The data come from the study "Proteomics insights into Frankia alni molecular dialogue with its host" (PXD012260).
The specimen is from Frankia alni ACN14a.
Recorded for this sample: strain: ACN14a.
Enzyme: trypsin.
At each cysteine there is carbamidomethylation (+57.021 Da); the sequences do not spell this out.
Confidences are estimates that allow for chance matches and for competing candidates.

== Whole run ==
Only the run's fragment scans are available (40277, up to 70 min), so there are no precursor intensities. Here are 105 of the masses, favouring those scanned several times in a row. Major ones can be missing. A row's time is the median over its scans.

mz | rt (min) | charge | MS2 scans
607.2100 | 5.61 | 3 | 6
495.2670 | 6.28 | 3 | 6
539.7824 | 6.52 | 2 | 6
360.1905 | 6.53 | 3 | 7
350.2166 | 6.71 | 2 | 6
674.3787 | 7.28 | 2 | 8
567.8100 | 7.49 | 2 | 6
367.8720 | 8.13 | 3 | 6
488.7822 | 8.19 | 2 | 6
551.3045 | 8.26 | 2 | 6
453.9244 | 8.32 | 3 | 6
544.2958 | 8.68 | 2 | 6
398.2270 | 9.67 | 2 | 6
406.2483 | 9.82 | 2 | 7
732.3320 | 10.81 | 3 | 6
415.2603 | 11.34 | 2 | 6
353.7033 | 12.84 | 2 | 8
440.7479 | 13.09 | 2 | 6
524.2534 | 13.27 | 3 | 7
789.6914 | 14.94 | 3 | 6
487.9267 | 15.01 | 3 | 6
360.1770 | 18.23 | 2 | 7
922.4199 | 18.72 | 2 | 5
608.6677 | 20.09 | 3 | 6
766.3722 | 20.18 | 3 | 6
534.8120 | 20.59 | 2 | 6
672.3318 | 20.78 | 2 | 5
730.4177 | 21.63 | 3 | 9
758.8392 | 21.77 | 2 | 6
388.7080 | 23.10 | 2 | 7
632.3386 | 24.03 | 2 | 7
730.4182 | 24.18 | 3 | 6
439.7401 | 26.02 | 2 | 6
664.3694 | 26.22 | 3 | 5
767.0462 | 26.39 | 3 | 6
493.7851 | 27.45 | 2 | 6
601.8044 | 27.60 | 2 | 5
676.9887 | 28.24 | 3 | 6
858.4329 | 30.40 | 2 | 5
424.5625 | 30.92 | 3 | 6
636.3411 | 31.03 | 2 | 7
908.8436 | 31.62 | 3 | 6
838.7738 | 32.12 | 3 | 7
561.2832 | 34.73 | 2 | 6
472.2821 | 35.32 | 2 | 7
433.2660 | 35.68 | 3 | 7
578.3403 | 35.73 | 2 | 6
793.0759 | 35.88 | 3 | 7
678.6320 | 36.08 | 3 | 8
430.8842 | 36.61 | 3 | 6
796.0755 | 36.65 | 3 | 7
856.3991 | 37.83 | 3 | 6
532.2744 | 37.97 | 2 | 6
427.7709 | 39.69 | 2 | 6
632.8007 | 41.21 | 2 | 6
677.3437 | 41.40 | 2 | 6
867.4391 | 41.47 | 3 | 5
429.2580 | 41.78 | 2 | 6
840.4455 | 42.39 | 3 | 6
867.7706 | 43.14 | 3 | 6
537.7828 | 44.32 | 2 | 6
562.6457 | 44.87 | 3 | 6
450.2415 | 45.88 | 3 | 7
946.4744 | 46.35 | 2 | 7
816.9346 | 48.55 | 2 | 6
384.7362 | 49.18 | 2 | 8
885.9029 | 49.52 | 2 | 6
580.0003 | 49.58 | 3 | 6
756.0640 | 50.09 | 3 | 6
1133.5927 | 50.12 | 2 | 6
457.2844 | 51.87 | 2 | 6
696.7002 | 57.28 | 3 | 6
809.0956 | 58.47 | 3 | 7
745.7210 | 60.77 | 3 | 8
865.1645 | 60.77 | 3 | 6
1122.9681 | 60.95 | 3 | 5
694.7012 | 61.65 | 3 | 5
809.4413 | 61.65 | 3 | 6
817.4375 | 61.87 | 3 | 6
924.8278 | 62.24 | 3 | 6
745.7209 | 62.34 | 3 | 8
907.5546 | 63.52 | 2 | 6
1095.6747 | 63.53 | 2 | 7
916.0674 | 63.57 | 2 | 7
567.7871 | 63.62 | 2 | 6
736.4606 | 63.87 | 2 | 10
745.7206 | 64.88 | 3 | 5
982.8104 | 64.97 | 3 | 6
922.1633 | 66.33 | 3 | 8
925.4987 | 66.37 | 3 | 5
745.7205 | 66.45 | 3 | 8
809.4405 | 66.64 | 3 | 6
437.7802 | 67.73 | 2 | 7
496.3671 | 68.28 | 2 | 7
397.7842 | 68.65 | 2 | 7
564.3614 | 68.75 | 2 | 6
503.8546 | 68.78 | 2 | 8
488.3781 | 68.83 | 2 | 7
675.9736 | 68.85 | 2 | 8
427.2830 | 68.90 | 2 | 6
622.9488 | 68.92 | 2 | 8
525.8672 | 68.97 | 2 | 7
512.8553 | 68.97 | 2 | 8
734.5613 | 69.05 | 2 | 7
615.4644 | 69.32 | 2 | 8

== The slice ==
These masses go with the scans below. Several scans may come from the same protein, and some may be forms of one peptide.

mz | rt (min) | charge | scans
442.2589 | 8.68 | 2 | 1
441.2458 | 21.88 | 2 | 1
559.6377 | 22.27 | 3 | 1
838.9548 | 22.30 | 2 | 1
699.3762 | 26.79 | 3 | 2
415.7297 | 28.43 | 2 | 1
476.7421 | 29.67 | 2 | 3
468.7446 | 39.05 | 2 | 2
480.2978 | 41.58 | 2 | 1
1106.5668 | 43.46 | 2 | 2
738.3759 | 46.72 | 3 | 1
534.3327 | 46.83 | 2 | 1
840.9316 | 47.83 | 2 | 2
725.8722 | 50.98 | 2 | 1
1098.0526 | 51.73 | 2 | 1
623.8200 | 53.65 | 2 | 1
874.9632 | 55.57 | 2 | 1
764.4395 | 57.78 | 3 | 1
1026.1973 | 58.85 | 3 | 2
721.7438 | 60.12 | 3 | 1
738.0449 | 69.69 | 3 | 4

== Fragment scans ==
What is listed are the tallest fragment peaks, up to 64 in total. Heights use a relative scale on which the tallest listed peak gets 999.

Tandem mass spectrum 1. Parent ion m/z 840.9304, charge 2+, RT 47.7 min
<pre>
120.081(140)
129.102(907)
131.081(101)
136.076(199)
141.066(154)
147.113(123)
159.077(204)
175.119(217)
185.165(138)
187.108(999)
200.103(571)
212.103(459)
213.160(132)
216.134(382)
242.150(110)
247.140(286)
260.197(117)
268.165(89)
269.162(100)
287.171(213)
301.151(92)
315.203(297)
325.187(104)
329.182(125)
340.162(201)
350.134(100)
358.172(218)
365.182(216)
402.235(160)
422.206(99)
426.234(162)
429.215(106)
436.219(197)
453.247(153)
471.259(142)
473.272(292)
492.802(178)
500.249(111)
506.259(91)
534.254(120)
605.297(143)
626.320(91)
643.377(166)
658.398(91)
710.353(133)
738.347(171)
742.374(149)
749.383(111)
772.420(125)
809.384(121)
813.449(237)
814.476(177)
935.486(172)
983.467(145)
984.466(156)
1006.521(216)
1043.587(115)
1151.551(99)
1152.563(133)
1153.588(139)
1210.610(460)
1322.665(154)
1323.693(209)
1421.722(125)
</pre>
Proposed peptides:
1. GTAQLGFAYEGIASKPA, 0.99
Fragment matches: 120.081 immonium F, 131.081 a2+, 136.076 immonium Y, 141.066 b2-H2O+, 159.077 b2+, 187.108 y2+, 200.103 int. AQ, 212.103 b3-H2O+, 216.134 int. SK, 242.150 int. QL, 269.162 int. ASK-H2O, 287.171 int. ASK, 301.151 int. TAQ, 315.203 y3+, 329.182 int. GIAS, 340.162 b4-H2O+, 350.134 int. YEG, 358.172 b4+, 402.235 y4+, 453.247 b5-H2O+, 471.259 b5+, 473.272 y5+, 643.377 y7+, 772.420 y8+, 935.486 y9+, 1006.521 y10+, 1153.588 y11+, 1210.610 y12+, 1323.693 y13+

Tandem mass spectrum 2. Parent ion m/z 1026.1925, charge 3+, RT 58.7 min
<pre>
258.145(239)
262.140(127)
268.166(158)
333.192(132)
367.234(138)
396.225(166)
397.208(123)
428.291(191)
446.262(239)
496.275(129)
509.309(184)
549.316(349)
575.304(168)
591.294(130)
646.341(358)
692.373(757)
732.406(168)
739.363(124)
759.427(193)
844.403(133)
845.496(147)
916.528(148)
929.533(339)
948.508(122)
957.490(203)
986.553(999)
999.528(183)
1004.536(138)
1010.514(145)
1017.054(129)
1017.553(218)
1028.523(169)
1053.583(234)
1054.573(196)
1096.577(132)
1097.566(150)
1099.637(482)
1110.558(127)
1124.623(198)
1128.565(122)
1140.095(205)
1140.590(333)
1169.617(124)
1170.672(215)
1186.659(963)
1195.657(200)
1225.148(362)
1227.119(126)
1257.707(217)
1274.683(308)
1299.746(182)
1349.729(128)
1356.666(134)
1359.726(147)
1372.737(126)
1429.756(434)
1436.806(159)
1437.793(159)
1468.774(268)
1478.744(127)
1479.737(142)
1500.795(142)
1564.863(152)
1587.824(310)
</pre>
Proposed peptides:
1. VPVAEQDASAAAAAQN(deam)ICLAAHALGLASAWK, 0.65
2. VPVAEQDASAAAAAQ(deam)NICLAAHALGLASAWK, 0.15
3. VPVAEQDASAAAAAQNICLAAHALGLASAWK via the M+1 peak, 0.05
A deamidated peptide is hard to tell from a heavier isotope of the unmodified one.
Fragment matches under the best match: 333.192 y2+, 367.234 b4+, 496.275 b5+, 732.406 y7+, 739.363 b7+, 845.496 y8+, 916.528 y9+, 948.508 y18++, 1010.514 y20-H2O++, 1053.583 y10+, 1110.558 b12+, 1124.623 y11+, 1169.617 y24++, 1195.657 y12+, 1227.119 y25++, 1468.774 y14+

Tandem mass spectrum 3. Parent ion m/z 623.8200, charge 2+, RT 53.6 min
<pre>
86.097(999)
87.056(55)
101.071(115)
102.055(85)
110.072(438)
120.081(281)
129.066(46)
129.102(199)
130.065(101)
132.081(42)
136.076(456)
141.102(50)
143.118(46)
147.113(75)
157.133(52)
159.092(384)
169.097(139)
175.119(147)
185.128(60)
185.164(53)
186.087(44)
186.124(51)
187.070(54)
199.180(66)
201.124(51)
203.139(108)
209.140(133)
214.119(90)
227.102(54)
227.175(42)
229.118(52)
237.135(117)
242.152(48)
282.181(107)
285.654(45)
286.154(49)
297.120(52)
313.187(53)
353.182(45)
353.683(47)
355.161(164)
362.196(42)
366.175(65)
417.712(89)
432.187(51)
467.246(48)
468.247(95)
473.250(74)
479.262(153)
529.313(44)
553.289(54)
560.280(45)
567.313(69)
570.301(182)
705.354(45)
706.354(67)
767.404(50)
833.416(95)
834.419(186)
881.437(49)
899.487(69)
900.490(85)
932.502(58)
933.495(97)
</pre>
Proposed peptides:
1. ADPALVEQGYLA, 0.99
Fragment matches: 86.097 immonium L/I, 101.071 immonium Q, 102.055 immonium E, 136.076 immonium Y, 185.128 y2-H2O+, 187.070 b2+, 203.139 y2+, 282.181 int. PAL, 355.161 b4+, 468.247 b5+, 567.313 b6+, 881.437 b9+

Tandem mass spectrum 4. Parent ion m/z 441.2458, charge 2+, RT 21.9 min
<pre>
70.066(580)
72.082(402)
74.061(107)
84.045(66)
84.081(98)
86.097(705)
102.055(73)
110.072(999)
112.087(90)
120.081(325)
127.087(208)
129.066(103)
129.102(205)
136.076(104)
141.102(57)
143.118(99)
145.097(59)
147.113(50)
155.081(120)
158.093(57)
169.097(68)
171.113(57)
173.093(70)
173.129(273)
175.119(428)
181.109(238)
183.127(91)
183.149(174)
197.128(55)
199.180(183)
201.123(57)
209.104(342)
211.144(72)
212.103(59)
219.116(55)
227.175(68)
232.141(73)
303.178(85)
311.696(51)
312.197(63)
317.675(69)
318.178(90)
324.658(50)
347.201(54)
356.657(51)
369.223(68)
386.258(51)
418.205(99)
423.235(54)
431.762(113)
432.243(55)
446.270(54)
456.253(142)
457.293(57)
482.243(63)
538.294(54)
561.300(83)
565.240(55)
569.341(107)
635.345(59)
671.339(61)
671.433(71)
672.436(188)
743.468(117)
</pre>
Proposed peptides:
1. GPGTLSPPR, 0.99
Fragment matches: 70.066 immonium P, 74.061 immonium T, 86.097 immonium L/I, 112.087 immonium R-NH3, 127.087 a2+, 155.081 b2+, 158.093 y1-NH3+, 175.119 y1+, 212.103 b3+, 369.223 y3+, 432.243 precursor-H2O++, 456.253 y4+, 569.341 y5+

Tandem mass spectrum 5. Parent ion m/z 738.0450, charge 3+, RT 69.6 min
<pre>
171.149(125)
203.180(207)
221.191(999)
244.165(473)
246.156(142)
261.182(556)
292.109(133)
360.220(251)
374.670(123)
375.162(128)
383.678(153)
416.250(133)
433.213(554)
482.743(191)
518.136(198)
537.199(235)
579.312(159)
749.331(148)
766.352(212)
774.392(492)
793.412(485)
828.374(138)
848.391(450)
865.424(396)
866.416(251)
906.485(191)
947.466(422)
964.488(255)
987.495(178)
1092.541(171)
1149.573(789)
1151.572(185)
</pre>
Proposed peptides:
1. QEGNHTVVVVGGEIDVYTAPK, 0.99
Fragment matches: 244.165 y2+, 374.670 b7-H2O++, 375.162 b7-NH3++, 383.678 b7++, 416.250 y4+, 433.213 b8++, 482.743 b9++, 579.312 y5+, 749.331 b7-NH3+, 766.352 b7+, 793.412 y7+, 848.391 b8-NH3+, 865.424 b8+, 906.485 y8+, 947.466 b9-NH3+, 964.488 b9+, 1092.541 y10+, 1149.573 y11+

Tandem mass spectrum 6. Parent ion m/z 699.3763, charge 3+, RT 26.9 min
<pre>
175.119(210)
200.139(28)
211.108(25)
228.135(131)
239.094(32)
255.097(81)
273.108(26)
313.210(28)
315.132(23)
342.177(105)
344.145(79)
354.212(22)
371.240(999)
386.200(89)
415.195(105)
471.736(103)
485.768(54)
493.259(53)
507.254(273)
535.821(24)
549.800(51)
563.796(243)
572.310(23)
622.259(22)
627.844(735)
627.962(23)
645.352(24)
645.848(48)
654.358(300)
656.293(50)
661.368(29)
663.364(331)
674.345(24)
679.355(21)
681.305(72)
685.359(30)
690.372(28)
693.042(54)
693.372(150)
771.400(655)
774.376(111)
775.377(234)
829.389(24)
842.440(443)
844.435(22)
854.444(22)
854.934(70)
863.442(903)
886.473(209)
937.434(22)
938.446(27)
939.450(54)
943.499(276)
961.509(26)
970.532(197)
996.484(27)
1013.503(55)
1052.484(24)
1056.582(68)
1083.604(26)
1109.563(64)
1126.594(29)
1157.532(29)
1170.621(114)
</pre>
Proposed peptides: none found

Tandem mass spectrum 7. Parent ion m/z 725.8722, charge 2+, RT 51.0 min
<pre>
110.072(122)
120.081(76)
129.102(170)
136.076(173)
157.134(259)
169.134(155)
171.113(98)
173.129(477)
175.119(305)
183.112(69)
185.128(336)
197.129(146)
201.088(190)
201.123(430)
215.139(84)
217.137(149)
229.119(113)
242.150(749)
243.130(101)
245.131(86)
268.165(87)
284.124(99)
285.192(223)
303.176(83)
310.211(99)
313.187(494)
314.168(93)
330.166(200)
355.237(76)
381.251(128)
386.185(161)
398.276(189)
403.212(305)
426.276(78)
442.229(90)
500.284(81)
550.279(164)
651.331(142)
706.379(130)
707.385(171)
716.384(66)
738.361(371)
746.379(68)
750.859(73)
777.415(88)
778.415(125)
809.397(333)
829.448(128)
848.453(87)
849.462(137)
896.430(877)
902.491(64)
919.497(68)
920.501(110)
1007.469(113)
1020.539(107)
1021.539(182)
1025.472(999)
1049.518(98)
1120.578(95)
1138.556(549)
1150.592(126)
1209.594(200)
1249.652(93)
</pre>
Proposed peptides:
1. AGLALESASTFPMR, 0.99
Fragment matches: 120.081 immonium F, 157.134 int. LA-CO, 171.113 int. GL, 175.119 y1+, 185.128 int. LA, 242.150 b3+, 285.192 a4+, 313.187 b4+, 355.237 int. GLAL, 386.185 y3-NH3+, 398.276 a5+, 403.212 y3+, 426.276 b5+, 550.279 y4+, 651.331 y5+, 738.361 y6+, 809.397 y7+, 896.430 y8+, 1007.469 y9-H2O+, 1025.472 y9+, 1138.556 y10+, 1209.594 y11+
Probably mixed in: TVEVGSVAPDFSLK, charge 2, m/z 724.89; its peaks: 201.123 b2+, 330.166 b3+, 706.379 y6+, 777.415 y7+, 1020.539 y10+

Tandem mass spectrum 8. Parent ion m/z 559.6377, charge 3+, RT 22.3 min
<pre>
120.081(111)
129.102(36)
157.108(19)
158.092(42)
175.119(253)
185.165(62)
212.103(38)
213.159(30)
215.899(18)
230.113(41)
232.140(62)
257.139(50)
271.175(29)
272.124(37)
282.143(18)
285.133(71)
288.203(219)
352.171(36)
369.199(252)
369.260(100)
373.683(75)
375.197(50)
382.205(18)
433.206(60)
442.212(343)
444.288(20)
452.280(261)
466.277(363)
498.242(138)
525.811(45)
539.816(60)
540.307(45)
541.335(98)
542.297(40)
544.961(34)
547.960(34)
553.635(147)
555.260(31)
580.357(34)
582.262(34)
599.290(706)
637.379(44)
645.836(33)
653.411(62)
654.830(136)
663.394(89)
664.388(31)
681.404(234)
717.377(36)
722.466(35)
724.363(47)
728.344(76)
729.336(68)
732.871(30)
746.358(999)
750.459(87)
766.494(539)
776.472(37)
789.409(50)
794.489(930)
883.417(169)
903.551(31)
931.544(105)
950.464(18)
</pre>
Proposed peptides:
1. VLRPGGTLHFTEHGR, 0.99
Fragment matches: 120.081 immonium F, 157.108 y1-H2O+, 158.092 y1-NH3+, 175.119 y1+, 185.165 a2+, 212.103 int. PGG, 213.159 b2+, 232.140 y2+, 257.139 int. HF-CO, 285.133 int. HF, 352.171 y3-NH3+, 369.199 y3+, 369.260 b3+, 373.683 y6++, 433.206 y7-H2O++, 442.212 y7++, 466.277 b9++, 498.242 y4+, 539.816 b10++, 553.635 precursor-H2O+++, 580.357 b6+, 582.262 y5-NH3+, 599.290 y5+, 653.411 a7+, 654.830 y12++, 663.394 b7-H2O+, 681.404 b7+, 724.363 y13-NH3++, 728.344 y6-H2O+, 729.336 y6-NH3+, 732.871 y13++, 746.358 y6+, 766.494 a8+, 776.472 b8-H2O+, 794.489 b8+, 883.417 y7+, 903.551 a9+, 931.544 b9+

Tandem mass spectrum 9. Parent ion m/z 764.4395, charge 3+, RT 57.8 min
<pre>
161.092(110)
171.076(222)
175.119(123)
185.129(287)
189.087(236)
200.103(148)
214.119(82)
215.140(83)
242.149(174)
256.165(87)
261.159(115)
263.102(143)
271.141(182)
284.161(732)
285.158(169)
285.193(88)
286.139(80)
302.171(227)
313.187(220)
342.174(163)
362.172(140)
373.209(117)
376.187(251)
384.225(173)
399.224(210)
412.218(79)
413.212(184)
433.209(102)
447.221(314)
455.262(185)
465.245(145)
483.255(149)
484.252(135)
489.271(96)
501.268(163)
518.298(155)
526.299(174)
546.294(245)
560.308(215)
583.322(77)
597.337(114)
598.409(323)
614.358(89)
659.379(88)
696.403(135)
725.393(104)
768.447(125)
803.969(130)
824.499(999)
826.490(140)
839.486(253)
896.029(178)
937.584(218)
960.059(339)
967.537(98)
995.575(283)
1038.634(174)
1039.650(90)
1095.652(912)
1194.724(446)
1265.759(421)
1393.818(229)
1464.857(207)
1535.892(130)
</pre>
Proposed peptides:
1. STLAGAIAAAAQAVGTLPEPVVRK, 0.99
Fragment matches: 161.092 a2+, 171.076 b2-H2O+, 185.129 int. LA, 189.087 b2+, 200.103 int. AQ, 214.119 int. AAA, 215.140 int. TL, 242.149 int. LAG, 256.165 int. AIA, 271.141 int. AAQ, 284.161 b3-H2O+, 285.158 int. AAAA, 302.171 b3+, 313.187 int. LAGA, 373.209 b4+, 412.218 b5-H2O+, 483.255 b6-H2O+, 501.268 b6+, 598.409 y5+, 614.358 b7+, 768.447 y15++, 803.969 y16++, 824.499 y7+, 839.486 y17++, 896.029 y18++, 937.584 y8+, 960.059 y20++, 995.575 y21++, 1038.634 y9+, 1095.652 y10+, 1194.724 y11+, 1265.759 y12+, 1393.818 y13+, 1464.857 y14+, 1535.892 y15+

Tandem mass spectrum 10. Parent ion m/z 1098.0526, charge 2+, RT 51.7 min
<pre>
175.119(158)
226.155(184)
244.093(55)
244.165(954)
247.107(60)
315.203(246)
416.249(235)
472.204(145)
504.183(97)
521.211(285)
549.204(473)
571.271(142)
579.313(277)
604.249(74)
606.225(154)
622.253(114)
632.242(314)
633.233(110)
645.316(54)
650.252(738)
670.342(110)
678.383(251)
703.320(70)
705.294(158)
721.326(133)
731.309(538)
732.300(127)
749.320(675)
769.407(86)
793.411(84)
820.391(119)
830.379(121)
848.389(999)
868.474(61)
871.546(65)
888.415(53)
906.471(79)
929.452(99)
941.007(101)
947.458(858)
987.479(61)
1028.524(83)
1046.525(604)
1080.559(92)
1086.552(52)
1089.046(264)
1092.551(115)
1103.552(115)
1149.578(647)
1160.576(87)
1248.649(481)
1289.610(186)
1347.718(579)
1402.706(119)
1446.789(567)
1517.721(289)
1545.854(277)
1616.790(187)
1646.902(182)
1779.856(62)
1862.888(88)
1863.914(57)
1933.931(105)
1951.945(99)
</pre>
Against scan 5, the neutral mass is about 17.02 Da lighter. Shared peaks include that scan's y2+, y4+, y5+, y7+, y10+ and y11+. Shifted by that mass: that scan's b7+ to 749.320, b8+ to 848.389, b9+ to 947.458.
Proposed peptides:
1. (pyro)-QEGNHTVVVVGGEIDVYTAPK, 0.99
Fragment matches: 226.155 y2-H2O+, 244.093 int. GGE, 244.165 y2+, 315.203 y3+, 416.249 y4+, 521.211 a5+, 549.204 b5+, 579.313 y5+, 632.242 b6-H2O+, 633.233 b6-NH3+, 645.316 b13++, 650.252 b6+, 678.383 y6+, 721.326 a7+, 731.309 b7-H2O+, 732.300 b7-NH3+, 749.320 b7+, 793.411 y7+, 820.391 a8+, 830.379 b8-H2O+, 848.389 b8+, 929.452 b9-H2O+, 947.458 b9+, 1028.524 b10-H2O+, 1046.525 b10+, 1089.046 precursor-H2O++, 1092.551 y10+, 1103.552 b11+, 1149.578 y11+, 1160.576 b12+, 1248.649 y12+, 1289.610 b13+, 1347.718 y13+, 1402.706 b14+, 1446.789 y14+, 1517.721 b15+, 1545.854 y15+, 1616.790 b16+, 1646.902 y16+, 1779.856 b17+, 1862.888 b18-H2O+, 1933.931 b19-H2O+, 1951.945 b19+

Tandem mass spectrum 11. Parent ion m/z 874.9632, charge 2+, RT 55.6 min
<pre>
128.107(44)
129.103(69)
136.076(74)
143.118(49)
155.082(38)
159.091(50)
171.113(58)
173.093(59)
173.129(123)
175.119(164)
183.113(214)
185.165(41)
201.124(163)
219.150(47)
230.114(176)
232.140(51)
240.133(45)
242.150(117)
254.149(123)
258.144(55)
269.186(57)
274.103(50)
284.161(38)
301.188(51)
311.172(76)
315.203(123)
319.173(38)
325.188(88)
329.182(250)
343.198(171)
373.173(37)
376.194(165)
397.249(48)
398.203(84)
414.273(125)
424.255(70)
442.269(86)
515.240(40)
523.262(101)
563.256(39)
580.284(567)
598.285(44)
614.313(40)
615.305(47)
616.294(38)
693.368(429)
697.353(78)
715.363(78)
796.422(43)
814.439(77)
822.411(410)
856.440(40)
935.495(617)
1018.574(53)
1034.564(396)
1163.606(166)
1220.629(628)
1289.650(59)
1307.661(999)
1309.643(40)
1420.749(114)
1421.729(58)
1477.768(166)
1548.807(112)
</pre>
Proposed peptides:
1. VTAGLSGEVLEIGFGSGR, 0.99
Fragment matches: 143.118 int. GL-CO, 155.082 int. TA-H2O, 171.113 int. GL, 173.093 int. TA, 173.129 a2+, 175.119 y1+, 183.113 b2-H2O+, 201.124 b2+, 230.114 int. TAG, 232.140 y2+, 240.133 int. GLS-H2O, 242.150 int. AGL, 254.149 b3-H2O+, 258.144 int. GLS, 274.103 int. SGE, 301.188 a4+, 311.172 b4-H2O+, 319.173 y3+, 329.182 b4+, 343.198 int. TAGL, 373.173 int. SGEV, 376.194 y4+, 414.273 a5+, 424.255 b5-H2O+, 442.269 b5+, 523.262 y5+, 563.256 y6-NH3+, 580.284 y6+, 693.368 y7+, 697.353 b8-H2O+, 715.363 b8+, 796.422 b9-H2O+, 822.411 y8+, 935.495 y9+, 1034.564 y10+, 1163.606 y11+, 1220.629 y12+, 1289.650 y13-H2O+, 1307.661 y13+, 1420.749 y14+, 1477.768 y15+, 1548.807 y16+

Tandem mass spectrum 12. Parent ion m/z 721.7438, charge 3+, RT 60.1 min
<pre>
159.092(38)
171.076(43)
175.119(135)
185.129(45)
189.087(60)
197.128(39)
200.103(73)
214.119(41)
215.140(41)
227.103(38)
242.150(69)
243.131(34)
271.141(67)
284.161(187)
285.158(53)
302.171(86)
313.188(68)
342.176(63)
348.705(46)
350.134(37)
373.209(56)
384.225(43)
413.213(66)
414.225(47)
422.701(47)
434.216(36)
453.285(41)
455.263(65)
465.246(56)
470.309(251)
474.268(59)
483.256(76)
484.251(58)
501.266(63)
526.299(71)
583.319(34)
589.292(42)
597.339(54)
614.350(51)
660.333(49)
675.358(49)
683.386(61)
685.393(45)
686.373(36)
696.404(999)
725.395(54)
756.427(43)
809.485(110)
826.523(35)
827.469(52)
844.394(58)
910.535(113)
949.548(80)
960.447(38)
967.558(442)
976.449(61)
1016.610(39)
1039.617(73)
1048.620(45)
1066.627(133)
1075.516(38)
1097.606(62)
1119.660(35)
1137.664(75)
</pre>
Against scan 9, the neutral mass is about 128.09 Da lighter. Recurring here: that scan's b2+, b3+, b4+, b6+ and b7+. Shifted by that mass: scan 9's y5+ to 470.309 (y4+ here), y7+ to 696.404 (y6+ here), y8+ to 809.485 (y7+ here), y9+ to 910.535 (y8+ here), y10+ to 967.558 (y9+ here).
Proposed peptides:
1. STLAGAIAAAAQAVGTLPEPVVR, 0.99
Fragment matches: 171.076 b2-H2O+, 175.119 y1+, 185.129 int. LA, 189.087 b2+, 197.128 int. PV, 200.103 int. AQ, 214.119 int. AAA, 215.140 int. TL, 227.103 int. PE, 242.150 int. LAG, 271.141 int. AAQ, 284.161 b3-H2O+, 285.158 int. AAAA, 302.171 b3+, 313.188 int. LAGA, 342.176 int. AAAQ, 348.705 y6++, 373.209 b4+, 453.285 y4-NH3+, 470.309 y4+, 483.256 b6-H2O+, 501.266 b6+, 614.350 b7+, 685.393 b8+, 696.404 y6+, 756.427 b9+, 809.485 y7+, 827.469 b10+, 910.535 y8+, 949.548 y9-H2O+, 967.558 y9+, 1048.620 y10-H2O+, 1066.627 y10+, 1097.606 b13+, 1119.660 y11-H2O+, 1137.664 y11+

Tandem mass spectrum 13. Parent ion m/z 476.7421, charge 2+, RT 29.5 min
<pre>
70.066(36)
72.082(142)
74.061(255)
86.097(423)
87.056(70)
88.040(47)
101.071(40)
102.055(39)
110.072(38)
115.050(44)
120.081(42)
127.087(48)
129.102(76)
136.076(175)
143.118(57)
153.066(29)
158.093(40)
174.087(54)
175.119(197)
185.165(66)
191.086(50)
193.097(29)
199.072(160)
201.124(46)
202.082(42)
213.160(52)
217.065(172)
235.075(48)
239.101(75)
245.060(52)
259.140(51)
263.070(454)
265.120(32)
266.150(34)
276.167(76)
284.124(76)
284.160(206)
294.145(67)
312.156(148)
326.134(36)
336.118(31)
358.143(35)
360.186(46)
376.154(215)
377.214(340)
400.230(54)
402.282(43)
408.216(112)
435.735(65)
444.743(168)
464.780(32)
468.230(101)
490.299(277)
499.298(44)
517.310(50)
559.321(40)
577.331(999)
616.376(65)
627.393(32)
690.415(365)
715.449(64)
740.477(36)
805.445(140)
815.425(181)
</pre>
Proposed peptides:
1. M(ox)DLSLTTR, 0.99
Fragment matches: 74.061 immonium T, 86.097 immonium L/I, 88.040 immonium D, 158.093 y1-NH3+, 175.119 y1+, 199.072 b2-CH4SO+, 201.124 int. LS, 235.075 a2+, 245.060 b2-H2O+, 259.140 y2-NH3+, 263.070 b2+, 276.167 y2+, 312.156 b3-CH4SO+, 358.143 b3-H2O+, 360.186 y3-NH3+, 376.154 b3+, 377.214 y3+, 444.743 precursor-CH4SO++, 468.230 precursor-NH3++, 490.299 y4+, 559.321 y5-H2O+, 577.331 y5+, 690.415 y6+, 805.445 y7+

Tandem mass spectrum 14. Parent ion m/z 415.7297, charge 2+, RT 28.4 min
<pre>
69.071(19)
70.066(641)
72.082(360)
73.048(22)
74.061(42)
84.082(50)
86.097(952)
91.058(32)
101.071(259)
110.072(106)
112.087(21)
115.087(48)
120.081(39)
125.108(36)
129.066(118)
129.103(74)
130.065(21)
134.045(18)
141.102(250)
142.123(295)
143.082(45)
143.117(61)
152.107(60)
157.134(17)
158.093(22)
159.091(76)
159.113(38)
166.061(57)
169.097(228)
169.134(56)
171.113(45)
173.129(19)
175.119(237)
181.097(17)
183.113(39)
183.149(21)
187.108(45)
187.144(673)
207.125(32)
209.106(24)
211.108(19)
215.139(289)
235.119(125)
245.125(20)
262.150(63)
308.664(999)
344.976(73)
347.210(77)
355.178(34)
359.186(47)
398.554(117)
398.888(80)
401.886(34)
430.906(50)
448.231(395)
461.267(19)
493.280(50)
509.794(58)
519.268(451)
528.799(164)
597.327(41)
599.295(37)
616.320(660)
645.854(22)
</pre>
Proposed peptides:
1. ITPAWSR, 0.99
Fragment matches: 70.066 immonium P, 74.061 immonium T, 86.097 immonium L/I, 112.087 immonium R-NH3, 141.102 int. PA-CO, 158.093 y1-NH3+, 159.091 immonium W, 169.097 int. PA, 175.119 y1+, 187.144 a2+, 215.139 b2+, 245.125 y2-NH3+, 262.150 y2+, 308.664 y5++, 355.178 int. PAW, 359.186 y6++, 448.231 y3+, 519.268 y4+, 599.295 y5-NH3+, 616.320 y5+

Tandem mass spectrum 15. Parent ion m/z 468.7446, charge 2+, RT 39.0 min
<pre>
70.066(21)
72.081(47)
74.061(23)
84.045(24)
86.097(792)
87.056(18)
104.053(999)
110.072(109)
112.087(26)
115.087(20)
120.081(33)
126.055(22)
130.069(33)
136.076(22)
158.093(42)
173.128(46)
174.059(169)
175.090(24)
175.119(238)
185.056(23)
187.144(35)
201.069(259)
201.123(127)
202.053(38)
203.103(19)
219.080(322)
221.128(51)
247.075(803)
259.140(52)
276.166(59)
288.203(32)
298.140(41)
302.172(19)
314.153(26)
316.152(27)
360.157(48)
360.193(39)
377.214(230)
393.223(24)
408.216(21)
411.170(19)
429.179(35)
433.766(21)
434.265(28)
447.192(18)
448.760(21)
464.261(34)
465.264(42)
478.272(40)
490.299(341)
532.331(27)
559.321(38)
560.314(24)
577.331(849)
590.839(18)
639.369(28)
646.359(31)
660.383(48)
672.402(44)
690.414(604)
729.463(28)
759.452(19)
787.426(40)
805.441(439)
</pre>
Against scan 13, this peptide measures about 16.00 Da lighter. Recurring here: that scan's y1+, y2+, y3+, y4+, y5+, y6+ and y7+. Shifted by that mass: that scan's b2+ to 247.075, b3+ to 360.157.
Proposed peptides:
1. MDLSLTTR, 0.99
Fragment matches: 74.061 immonium T, 86.097 immonium L/I, 104.053 immonium M, 112.087 immonium R-NH3, 158.093 y1-NH3+, 173.128 int. LS-CO, 175.119 y1+, 201.123 int. LS, 203.103 int. TT, 219.080 a2+, 247.075 b2+, 259.140 y2-NH3+, 276.166 y2+, 298.140 int. DLS-H2O, 302.172 int. SLT, 316.152 int. DLS, 360.157 b3+, 377.214 y3+, 429.179 b4-H2O+, 447.192 b4+, 490.299 y4+, 559.321 y5-H2O+, 577.331 y5+, 672.402 y6-H2O+, 690.414 y6+, 787.426 y7-H2O+, 805.441 y7+

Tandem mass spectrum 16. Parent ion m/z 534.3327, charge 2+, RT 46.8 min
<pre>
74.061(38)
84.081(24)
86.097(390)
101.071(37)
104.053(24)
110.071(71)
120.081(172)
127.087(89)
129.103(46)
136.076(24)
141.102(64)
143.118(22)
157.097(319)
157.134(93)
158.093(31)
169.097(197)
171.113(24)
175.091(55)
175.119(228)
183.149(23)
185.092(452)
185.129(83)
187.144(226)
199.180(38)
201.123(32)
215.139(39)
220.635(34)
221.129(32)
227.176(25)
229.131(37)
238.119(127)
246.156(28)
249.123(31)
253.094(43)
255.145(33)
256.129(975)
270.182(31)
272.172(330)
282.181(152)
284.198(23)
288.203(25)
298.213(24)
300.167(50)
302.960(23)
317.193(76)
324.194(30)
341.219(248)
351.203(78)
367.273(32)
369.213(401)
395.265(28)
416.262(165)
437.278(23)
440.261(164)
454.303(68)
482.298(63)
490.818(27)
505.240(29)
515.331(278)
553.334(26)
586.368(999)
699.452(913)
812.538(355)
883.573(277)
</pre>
Proposed peptides:
1. SPALIAVVAAR, 0.99
Fragment matches: 86.097 immonium L/I, 141.102 int. PA-CO, 143.118 int. AV-CO, 157.097 a2+, 157.134 int. AL-CO, 158.093 y1-NH3+, 169.097 int. PA, 171.113 int. AV, 175.119 y1+, 185.092 b2+, 185.129 int. AL, 199.180 int. LI-CO, 227.176 int. LI, 229.131 y2-NH3+, 238.119 b3-H2O+, 246.156 y2+, 256.129 b3+, 270.182 int. AVV, 282.181 int. PAL, 284.198 int. IAV, 298.213 int. ALI, 300.167 y3-NH3+, 317.193 y3+, 341.219 a4+, 351.203 b4-H2O+, 369.213 b4+, 395.265 int. PALI, 416.262 y4+, 454.303 a5+, 482.298 b5+, 490.818 y10++, 515.331 y5+, 553.334 b6+, 586.368 y6+, 699.452 y7+, 812.538 y8+, 883.573 y9+

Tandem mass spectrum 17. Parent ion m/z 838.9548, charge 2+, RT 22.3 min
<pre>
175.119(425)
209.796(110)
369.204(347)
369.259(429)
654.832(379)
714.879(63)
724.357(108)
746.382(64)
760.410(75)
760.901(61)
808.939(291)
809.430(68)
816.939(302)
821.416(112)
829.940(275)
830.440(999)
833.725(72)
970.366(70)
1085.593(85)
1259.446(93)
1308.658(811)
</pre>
Same neutral mass as scan 8, in a different charge state and at about the same time. The peaks in common include scan 8's b3+, y1+, y3+ and y12++.
Proposed peptides:
1. VLRPGGTLHFTEHGR, 0.60
Fragment matches: 175.119 y1+, 369.204 y3+, 369.259 b3+, 654.832 y12++, 714.879 b13-NH3++, 724.357 y13-NH3++, 829.940 precursor-H2O++, 830.440 precursor-NH3++, 1308.658 y12+

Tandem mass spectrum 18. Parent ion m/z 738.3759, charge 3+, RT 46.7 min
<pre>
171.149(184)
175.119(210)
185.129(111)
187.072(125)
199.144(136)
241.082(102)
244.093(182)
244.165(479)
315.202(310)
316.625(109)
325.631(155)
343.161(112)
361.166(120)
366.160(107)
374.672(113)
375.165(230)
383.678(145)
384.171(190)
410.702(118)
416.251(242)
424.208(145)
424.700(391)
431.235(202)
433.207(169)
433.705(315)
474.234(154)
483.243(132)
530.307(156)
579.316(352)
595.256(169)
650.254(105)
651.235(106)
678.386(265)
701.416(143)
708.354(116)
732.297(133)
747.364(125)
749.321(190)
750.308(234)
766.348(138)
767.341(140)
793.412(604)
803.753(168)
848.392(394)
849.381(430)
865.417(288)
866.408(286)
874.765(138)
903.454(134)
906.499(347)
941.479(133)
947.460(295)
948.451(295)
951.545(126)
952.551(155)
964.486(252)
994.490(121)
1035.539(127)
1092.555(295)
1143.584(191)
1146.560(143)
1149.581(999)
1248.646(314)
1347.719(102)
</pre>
Relative to scan 5, the neutral mass is about 0.99 Da heavier. Shared peaks include scan 5's y2+, y4+, y5+, y7+, y8+, y10+ and y11+. Moved by the same mass, divided by the ion's charge: that scan's b7+ to 767.341, b7++ to 384.171, b8+ to 866.408, b8++ to 433.705, b9++ to 483.243.
Proposed peptides:
1. QEGN(deam)HTVVVVGGEIDVYTAPK, 0.90
Fragment matches: 171.149 int. VV-CO, 187.072 int. EG, 199.144 int. VV, 241.082 b2-NH3+, 244.093 int. GGE, 244.165 y2+, 315.202 y3+, 325.631 b6-H2O++, 343.161 int. VGGE, 375.165 b7-H2O++, 384.171 b7++, 416.251 y4+, 424.700 b8-H2O++, 433.207 int. YTAP, 433.705 b8++, 474.234 b9-H2O++, 483.243 b9++, 579.316 y5+, 650.254 b6-H2O+, 651.235 b6-NH3+, 678.386 y6+, 749.321 b7-H2O+, 750.308 b7-NH3+, 767.341 b7+, 793.412 y7+, 848.392 b8-H2O+, 849.381 b8-NH3+, 866.408 b8+, 906.499 y8+, 941.479 y18-NH3++, 947.460 b9-H2O+, 948.451 b9-NH3+, 1035.539 y9+, 1092.555 y10+, 1149.581 y11+, 1248.646 y12+, 1347.719 y13+

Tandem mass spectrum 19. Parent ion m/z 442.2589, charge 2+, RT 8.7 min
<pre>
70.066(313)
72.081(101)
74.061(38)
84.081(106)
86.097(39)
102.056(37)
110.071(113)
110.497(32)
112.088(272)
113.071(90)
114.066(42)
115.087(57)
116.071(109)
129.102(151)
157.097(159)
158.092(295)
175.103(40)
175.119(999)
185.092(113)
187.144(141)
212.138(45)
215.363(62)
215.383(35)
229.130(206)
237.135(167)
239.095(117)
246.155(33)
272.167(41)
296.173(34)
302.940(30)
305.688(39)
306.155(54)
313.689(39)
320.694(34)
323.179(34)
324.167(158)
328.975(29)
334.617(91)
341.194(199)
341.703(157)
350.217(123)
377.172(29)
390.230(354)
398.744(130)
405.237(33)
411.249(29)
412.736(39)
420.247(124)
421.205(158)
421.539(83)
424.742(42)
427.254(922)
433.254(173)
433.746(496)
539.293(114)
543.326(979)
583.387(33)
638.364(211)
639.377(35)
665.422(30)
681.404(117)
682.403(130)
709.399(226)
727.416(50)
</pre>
Proposed peptides:
1. SPRPTVAR, 0.99
Fragment matches: 70.066 immonium P, 72.081 immonium V, 74.061 immonium T, 112.088 immonium R-NH3, 157.097 a2+, 158.092 y1-NH3+, 175.119 y1+, 185.092 b2+, 229.130 y2-NH3+, 246.155 y2+, 272.167 y5++, 323.179 b3-H2O+, 324.167 b3-NH3+, 341.194 b3+, 341.703 y6-NH3++, 350.217 y6++, 390.230 y7-NH3++, 398.744 y7++, 433.254 precursor-H2O++, 433.746 precursor-NH3++, 539.293 b5+, 543.326 y5+, 638.364 b6+, 681.404 a7+, 682.403 y6-NH3+, 709.399 b7+

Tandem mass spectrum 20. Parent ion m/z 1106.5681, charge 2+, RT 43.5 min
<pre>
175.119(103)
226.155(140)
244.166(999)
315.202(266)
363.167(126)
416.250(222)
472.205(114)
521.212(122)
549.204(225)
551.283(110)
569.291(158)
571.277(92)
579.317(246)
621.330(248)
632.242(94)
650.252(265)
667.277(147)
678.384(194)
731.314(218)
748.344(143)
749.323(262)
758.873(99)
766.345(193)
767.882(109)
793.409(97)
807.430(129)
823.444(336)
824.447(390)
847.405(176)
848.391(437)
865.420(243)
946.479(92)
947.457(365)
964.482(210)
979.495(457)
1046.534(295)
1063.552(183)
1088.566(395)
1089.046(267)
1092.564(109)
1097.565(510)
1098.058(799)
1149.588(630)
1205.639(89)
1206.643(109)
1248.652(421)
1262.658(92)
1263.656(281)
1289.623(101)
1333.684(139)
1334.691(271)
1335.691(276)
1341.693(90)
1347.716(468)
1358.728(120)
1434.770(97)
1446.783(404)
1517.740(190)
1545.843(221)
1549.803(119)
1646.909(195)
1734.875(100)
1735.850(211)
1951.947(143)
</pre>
Same neutral mass as scan 5, at another charge, but 26 min earlier. Recurring here: that scan's b8+, b9+, y2+, y4+, y5+, y7+, y10+ and y11+.
Proposed peptides:
1. QEGNHTVVVVGGEIDVYTAPK, 0.99
Fragment matches: 226.155 y2-H2O+, 244.166 y2+, 315.202 y3+, 416.250 y4+, 549.204 b5-NH3+, 579.317 y5+, 650.252 b6-NH3+, 667.277 b6+, 678.384 y6+, 748.344 b7-H2O+, 749.323 b7-NH3+, 758.873 b15-H2O++, 766.345 b7+, 767.882 b15++, 793.409 y7+, 847.405 b8-H2O+, 848.391 b8-NH3+, 865.420 b8+, 946.479 b9-H2O+, 947.457 b9-NH3+, 964.482 b9+, 1046.534 b10-NH3+, 1063.552 b10+, 1092.564 y10+, 1097.565 precursor-H2O++, 1098.058 precursor-NH3++, 1149.588 y11+, 1248.652 y12+, 1289.623 b13-NH3+, 1347.716 y13+, 1446.783 y14+, 1517.740 b15-NH3+, 1545.843 y15+, 1646.909 y16+, 1951.947 b19-NH3+

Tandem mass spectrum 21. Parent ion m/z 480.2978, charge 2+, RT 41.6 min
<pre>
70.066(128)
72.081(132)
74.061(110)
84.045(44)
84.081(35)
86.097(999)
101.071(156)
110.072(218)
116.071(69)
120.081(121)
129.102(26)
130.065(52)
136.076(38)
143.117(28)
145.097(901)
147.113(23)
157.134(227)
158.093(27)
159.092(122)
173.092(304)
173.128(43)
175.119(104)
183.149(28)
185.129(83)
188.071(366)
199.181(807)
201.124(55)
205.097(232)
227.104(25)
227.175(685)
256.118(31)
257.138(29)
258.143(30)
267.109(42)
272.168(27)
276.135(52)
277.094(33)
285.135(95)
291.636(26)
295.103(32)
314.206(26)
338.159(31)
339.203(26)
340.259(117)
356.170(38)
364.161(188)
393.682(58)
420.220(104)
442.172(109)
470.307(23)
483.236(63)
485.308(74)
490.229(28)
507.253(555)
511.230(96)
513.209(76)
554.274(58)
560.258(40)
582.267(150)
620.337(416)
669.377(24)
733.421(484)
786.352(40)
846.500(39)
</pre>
Proposed peptides:
1. LLLISGSTR, 0.99
Fragment matches: 74.061 immonium T, 86.097 immonium L/I, 158.093 y1-NH3+, 173.128 int. IS-CO, 175.119 y1+, 199.181 a2+, 201.124 int. IS, 227.175 b2+, 258.143 int. ISG, 314.206 int. LIS, 340.259 b3+, 420.220 y4+, 490.229 y5-NH3+, 507.253 y5+, 620.337 y6+, 733.421 y7+, 846.500 y8+

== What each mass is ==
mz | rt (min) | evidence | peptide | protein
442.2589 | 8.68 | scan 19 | SPRPTVAR | Methyltransferase type 11 domain-containing protein (Q0RSD1)
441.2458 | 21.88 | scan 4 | GPGTLSPPR | FRAAL3718
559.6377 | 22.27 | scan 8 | VLRPGGTLHFTEHGR | Methyltransferase type 11 domain-containing protein (Q0RSD1)
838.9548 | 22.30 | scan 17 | VLRPGGTLHFTEHGR (uncertain) | Methyltransferase type 11 domain-containing protein (Q0RSD1), if the peptide is right
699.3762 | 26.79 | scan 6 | not assigned | -
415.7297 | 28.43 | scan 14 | ITPAWSR | Methyltransferase type 11 domain-containing protein (Q0RSD1)
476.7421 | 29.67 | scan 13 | M(ox)DLSLTTR | Anti-sigma factor antagonist (Q0RBI8)
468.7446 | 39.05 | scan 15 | MDLSLTTR | Anti-sigma factor antagonist (Q0RBI8)
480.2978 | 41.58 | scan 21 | LLLISGSTR | NADPH-dependent FMN reductase (Q0REB3)
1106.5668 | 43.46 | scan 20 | QEGNHTVVVVGGEIDVYTAPK | Anti-sigma factor antagonist (Q0RBI8)
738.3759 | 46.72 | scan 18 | QEGN(deam)HTVVVVGGEIDVYTAPK | Anti-sigma factor antagonist (Q0RBI8)
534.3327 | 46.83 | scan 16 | SPALIAVVAAR | Putative NAD(P)H nitroreductase (Q0RUJ5)
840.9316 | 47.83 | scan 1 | GTAQLGFAYEGIASKPA | Methyltransferase type 11 domain-containing protein (Q0RSD1)
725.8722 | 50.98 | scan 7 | AGLALESASTFPMR | Methyltransferase type 11 domain-containing protein (Q0RSD1)
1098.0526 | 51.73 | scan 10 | (pyro)-QEGNHTVVVVGGEIDVYTAPK | Anti-sigma factor antagonist (Q0RBI8)
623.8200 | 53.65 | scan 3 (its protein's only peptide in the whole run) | ADPALVEQGYLA | ABC transporter, nucleotide binding/ATPase protein (Q0RJ43) (rests on one peptide)
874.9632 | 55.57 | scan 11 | VTAGLSGEVLEIGFGSGR | Methyltransferase type 11 domain-containing protein (Q0RSD1)
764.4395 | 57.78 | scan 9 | STLAGAIAAAAQAVGTLPEPVVRK | Putative NAD(P)H nitroreductase (Q0RUJ5)
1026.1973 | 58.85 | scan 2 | VPVAEQDASAAAAAQN(deam)ICLAAHALGLASAWK (uncertain) | Putative NAD(P)H nitroreductase (Q0RUJ5)
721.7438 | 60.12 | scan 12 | STLAGAIAAAAQAVGTLPEPVVR | Putative NAD(P)H nitroreductase (Q0RUJ5)
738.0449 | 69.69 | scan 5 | QEGNHTVVVVGGEIDVYTAPK | Anti-sigma factor antagonist (Q0RBI8)

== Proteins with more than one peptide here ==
- Scans 1, 7, 8, 11, 14 and 19: 6 peptides of Methyltransferase type 11 domain-containing protein (FRAAL0865, Q0RSD1). These scans cover residues 29-46, 124-146, 151-157 and 175-205 of its 205 residues. Scan 17 may belong here too.
- Scans 2, 9, 12 and 16: 4 peptides of Putative NAD(P)H nitroreductase (FRAAL0061, Q0RUJ5). These scans cover residues 56-79, 87-97 and 102-132 of its 220 residues.
- Scans 5, 10, 13, 15, 18 and 20: 2 peptides of Anti-sigma factor antagonist (FRAAL6574, Q0RBI8). These scans cover residues 1-29 of its 113 residues.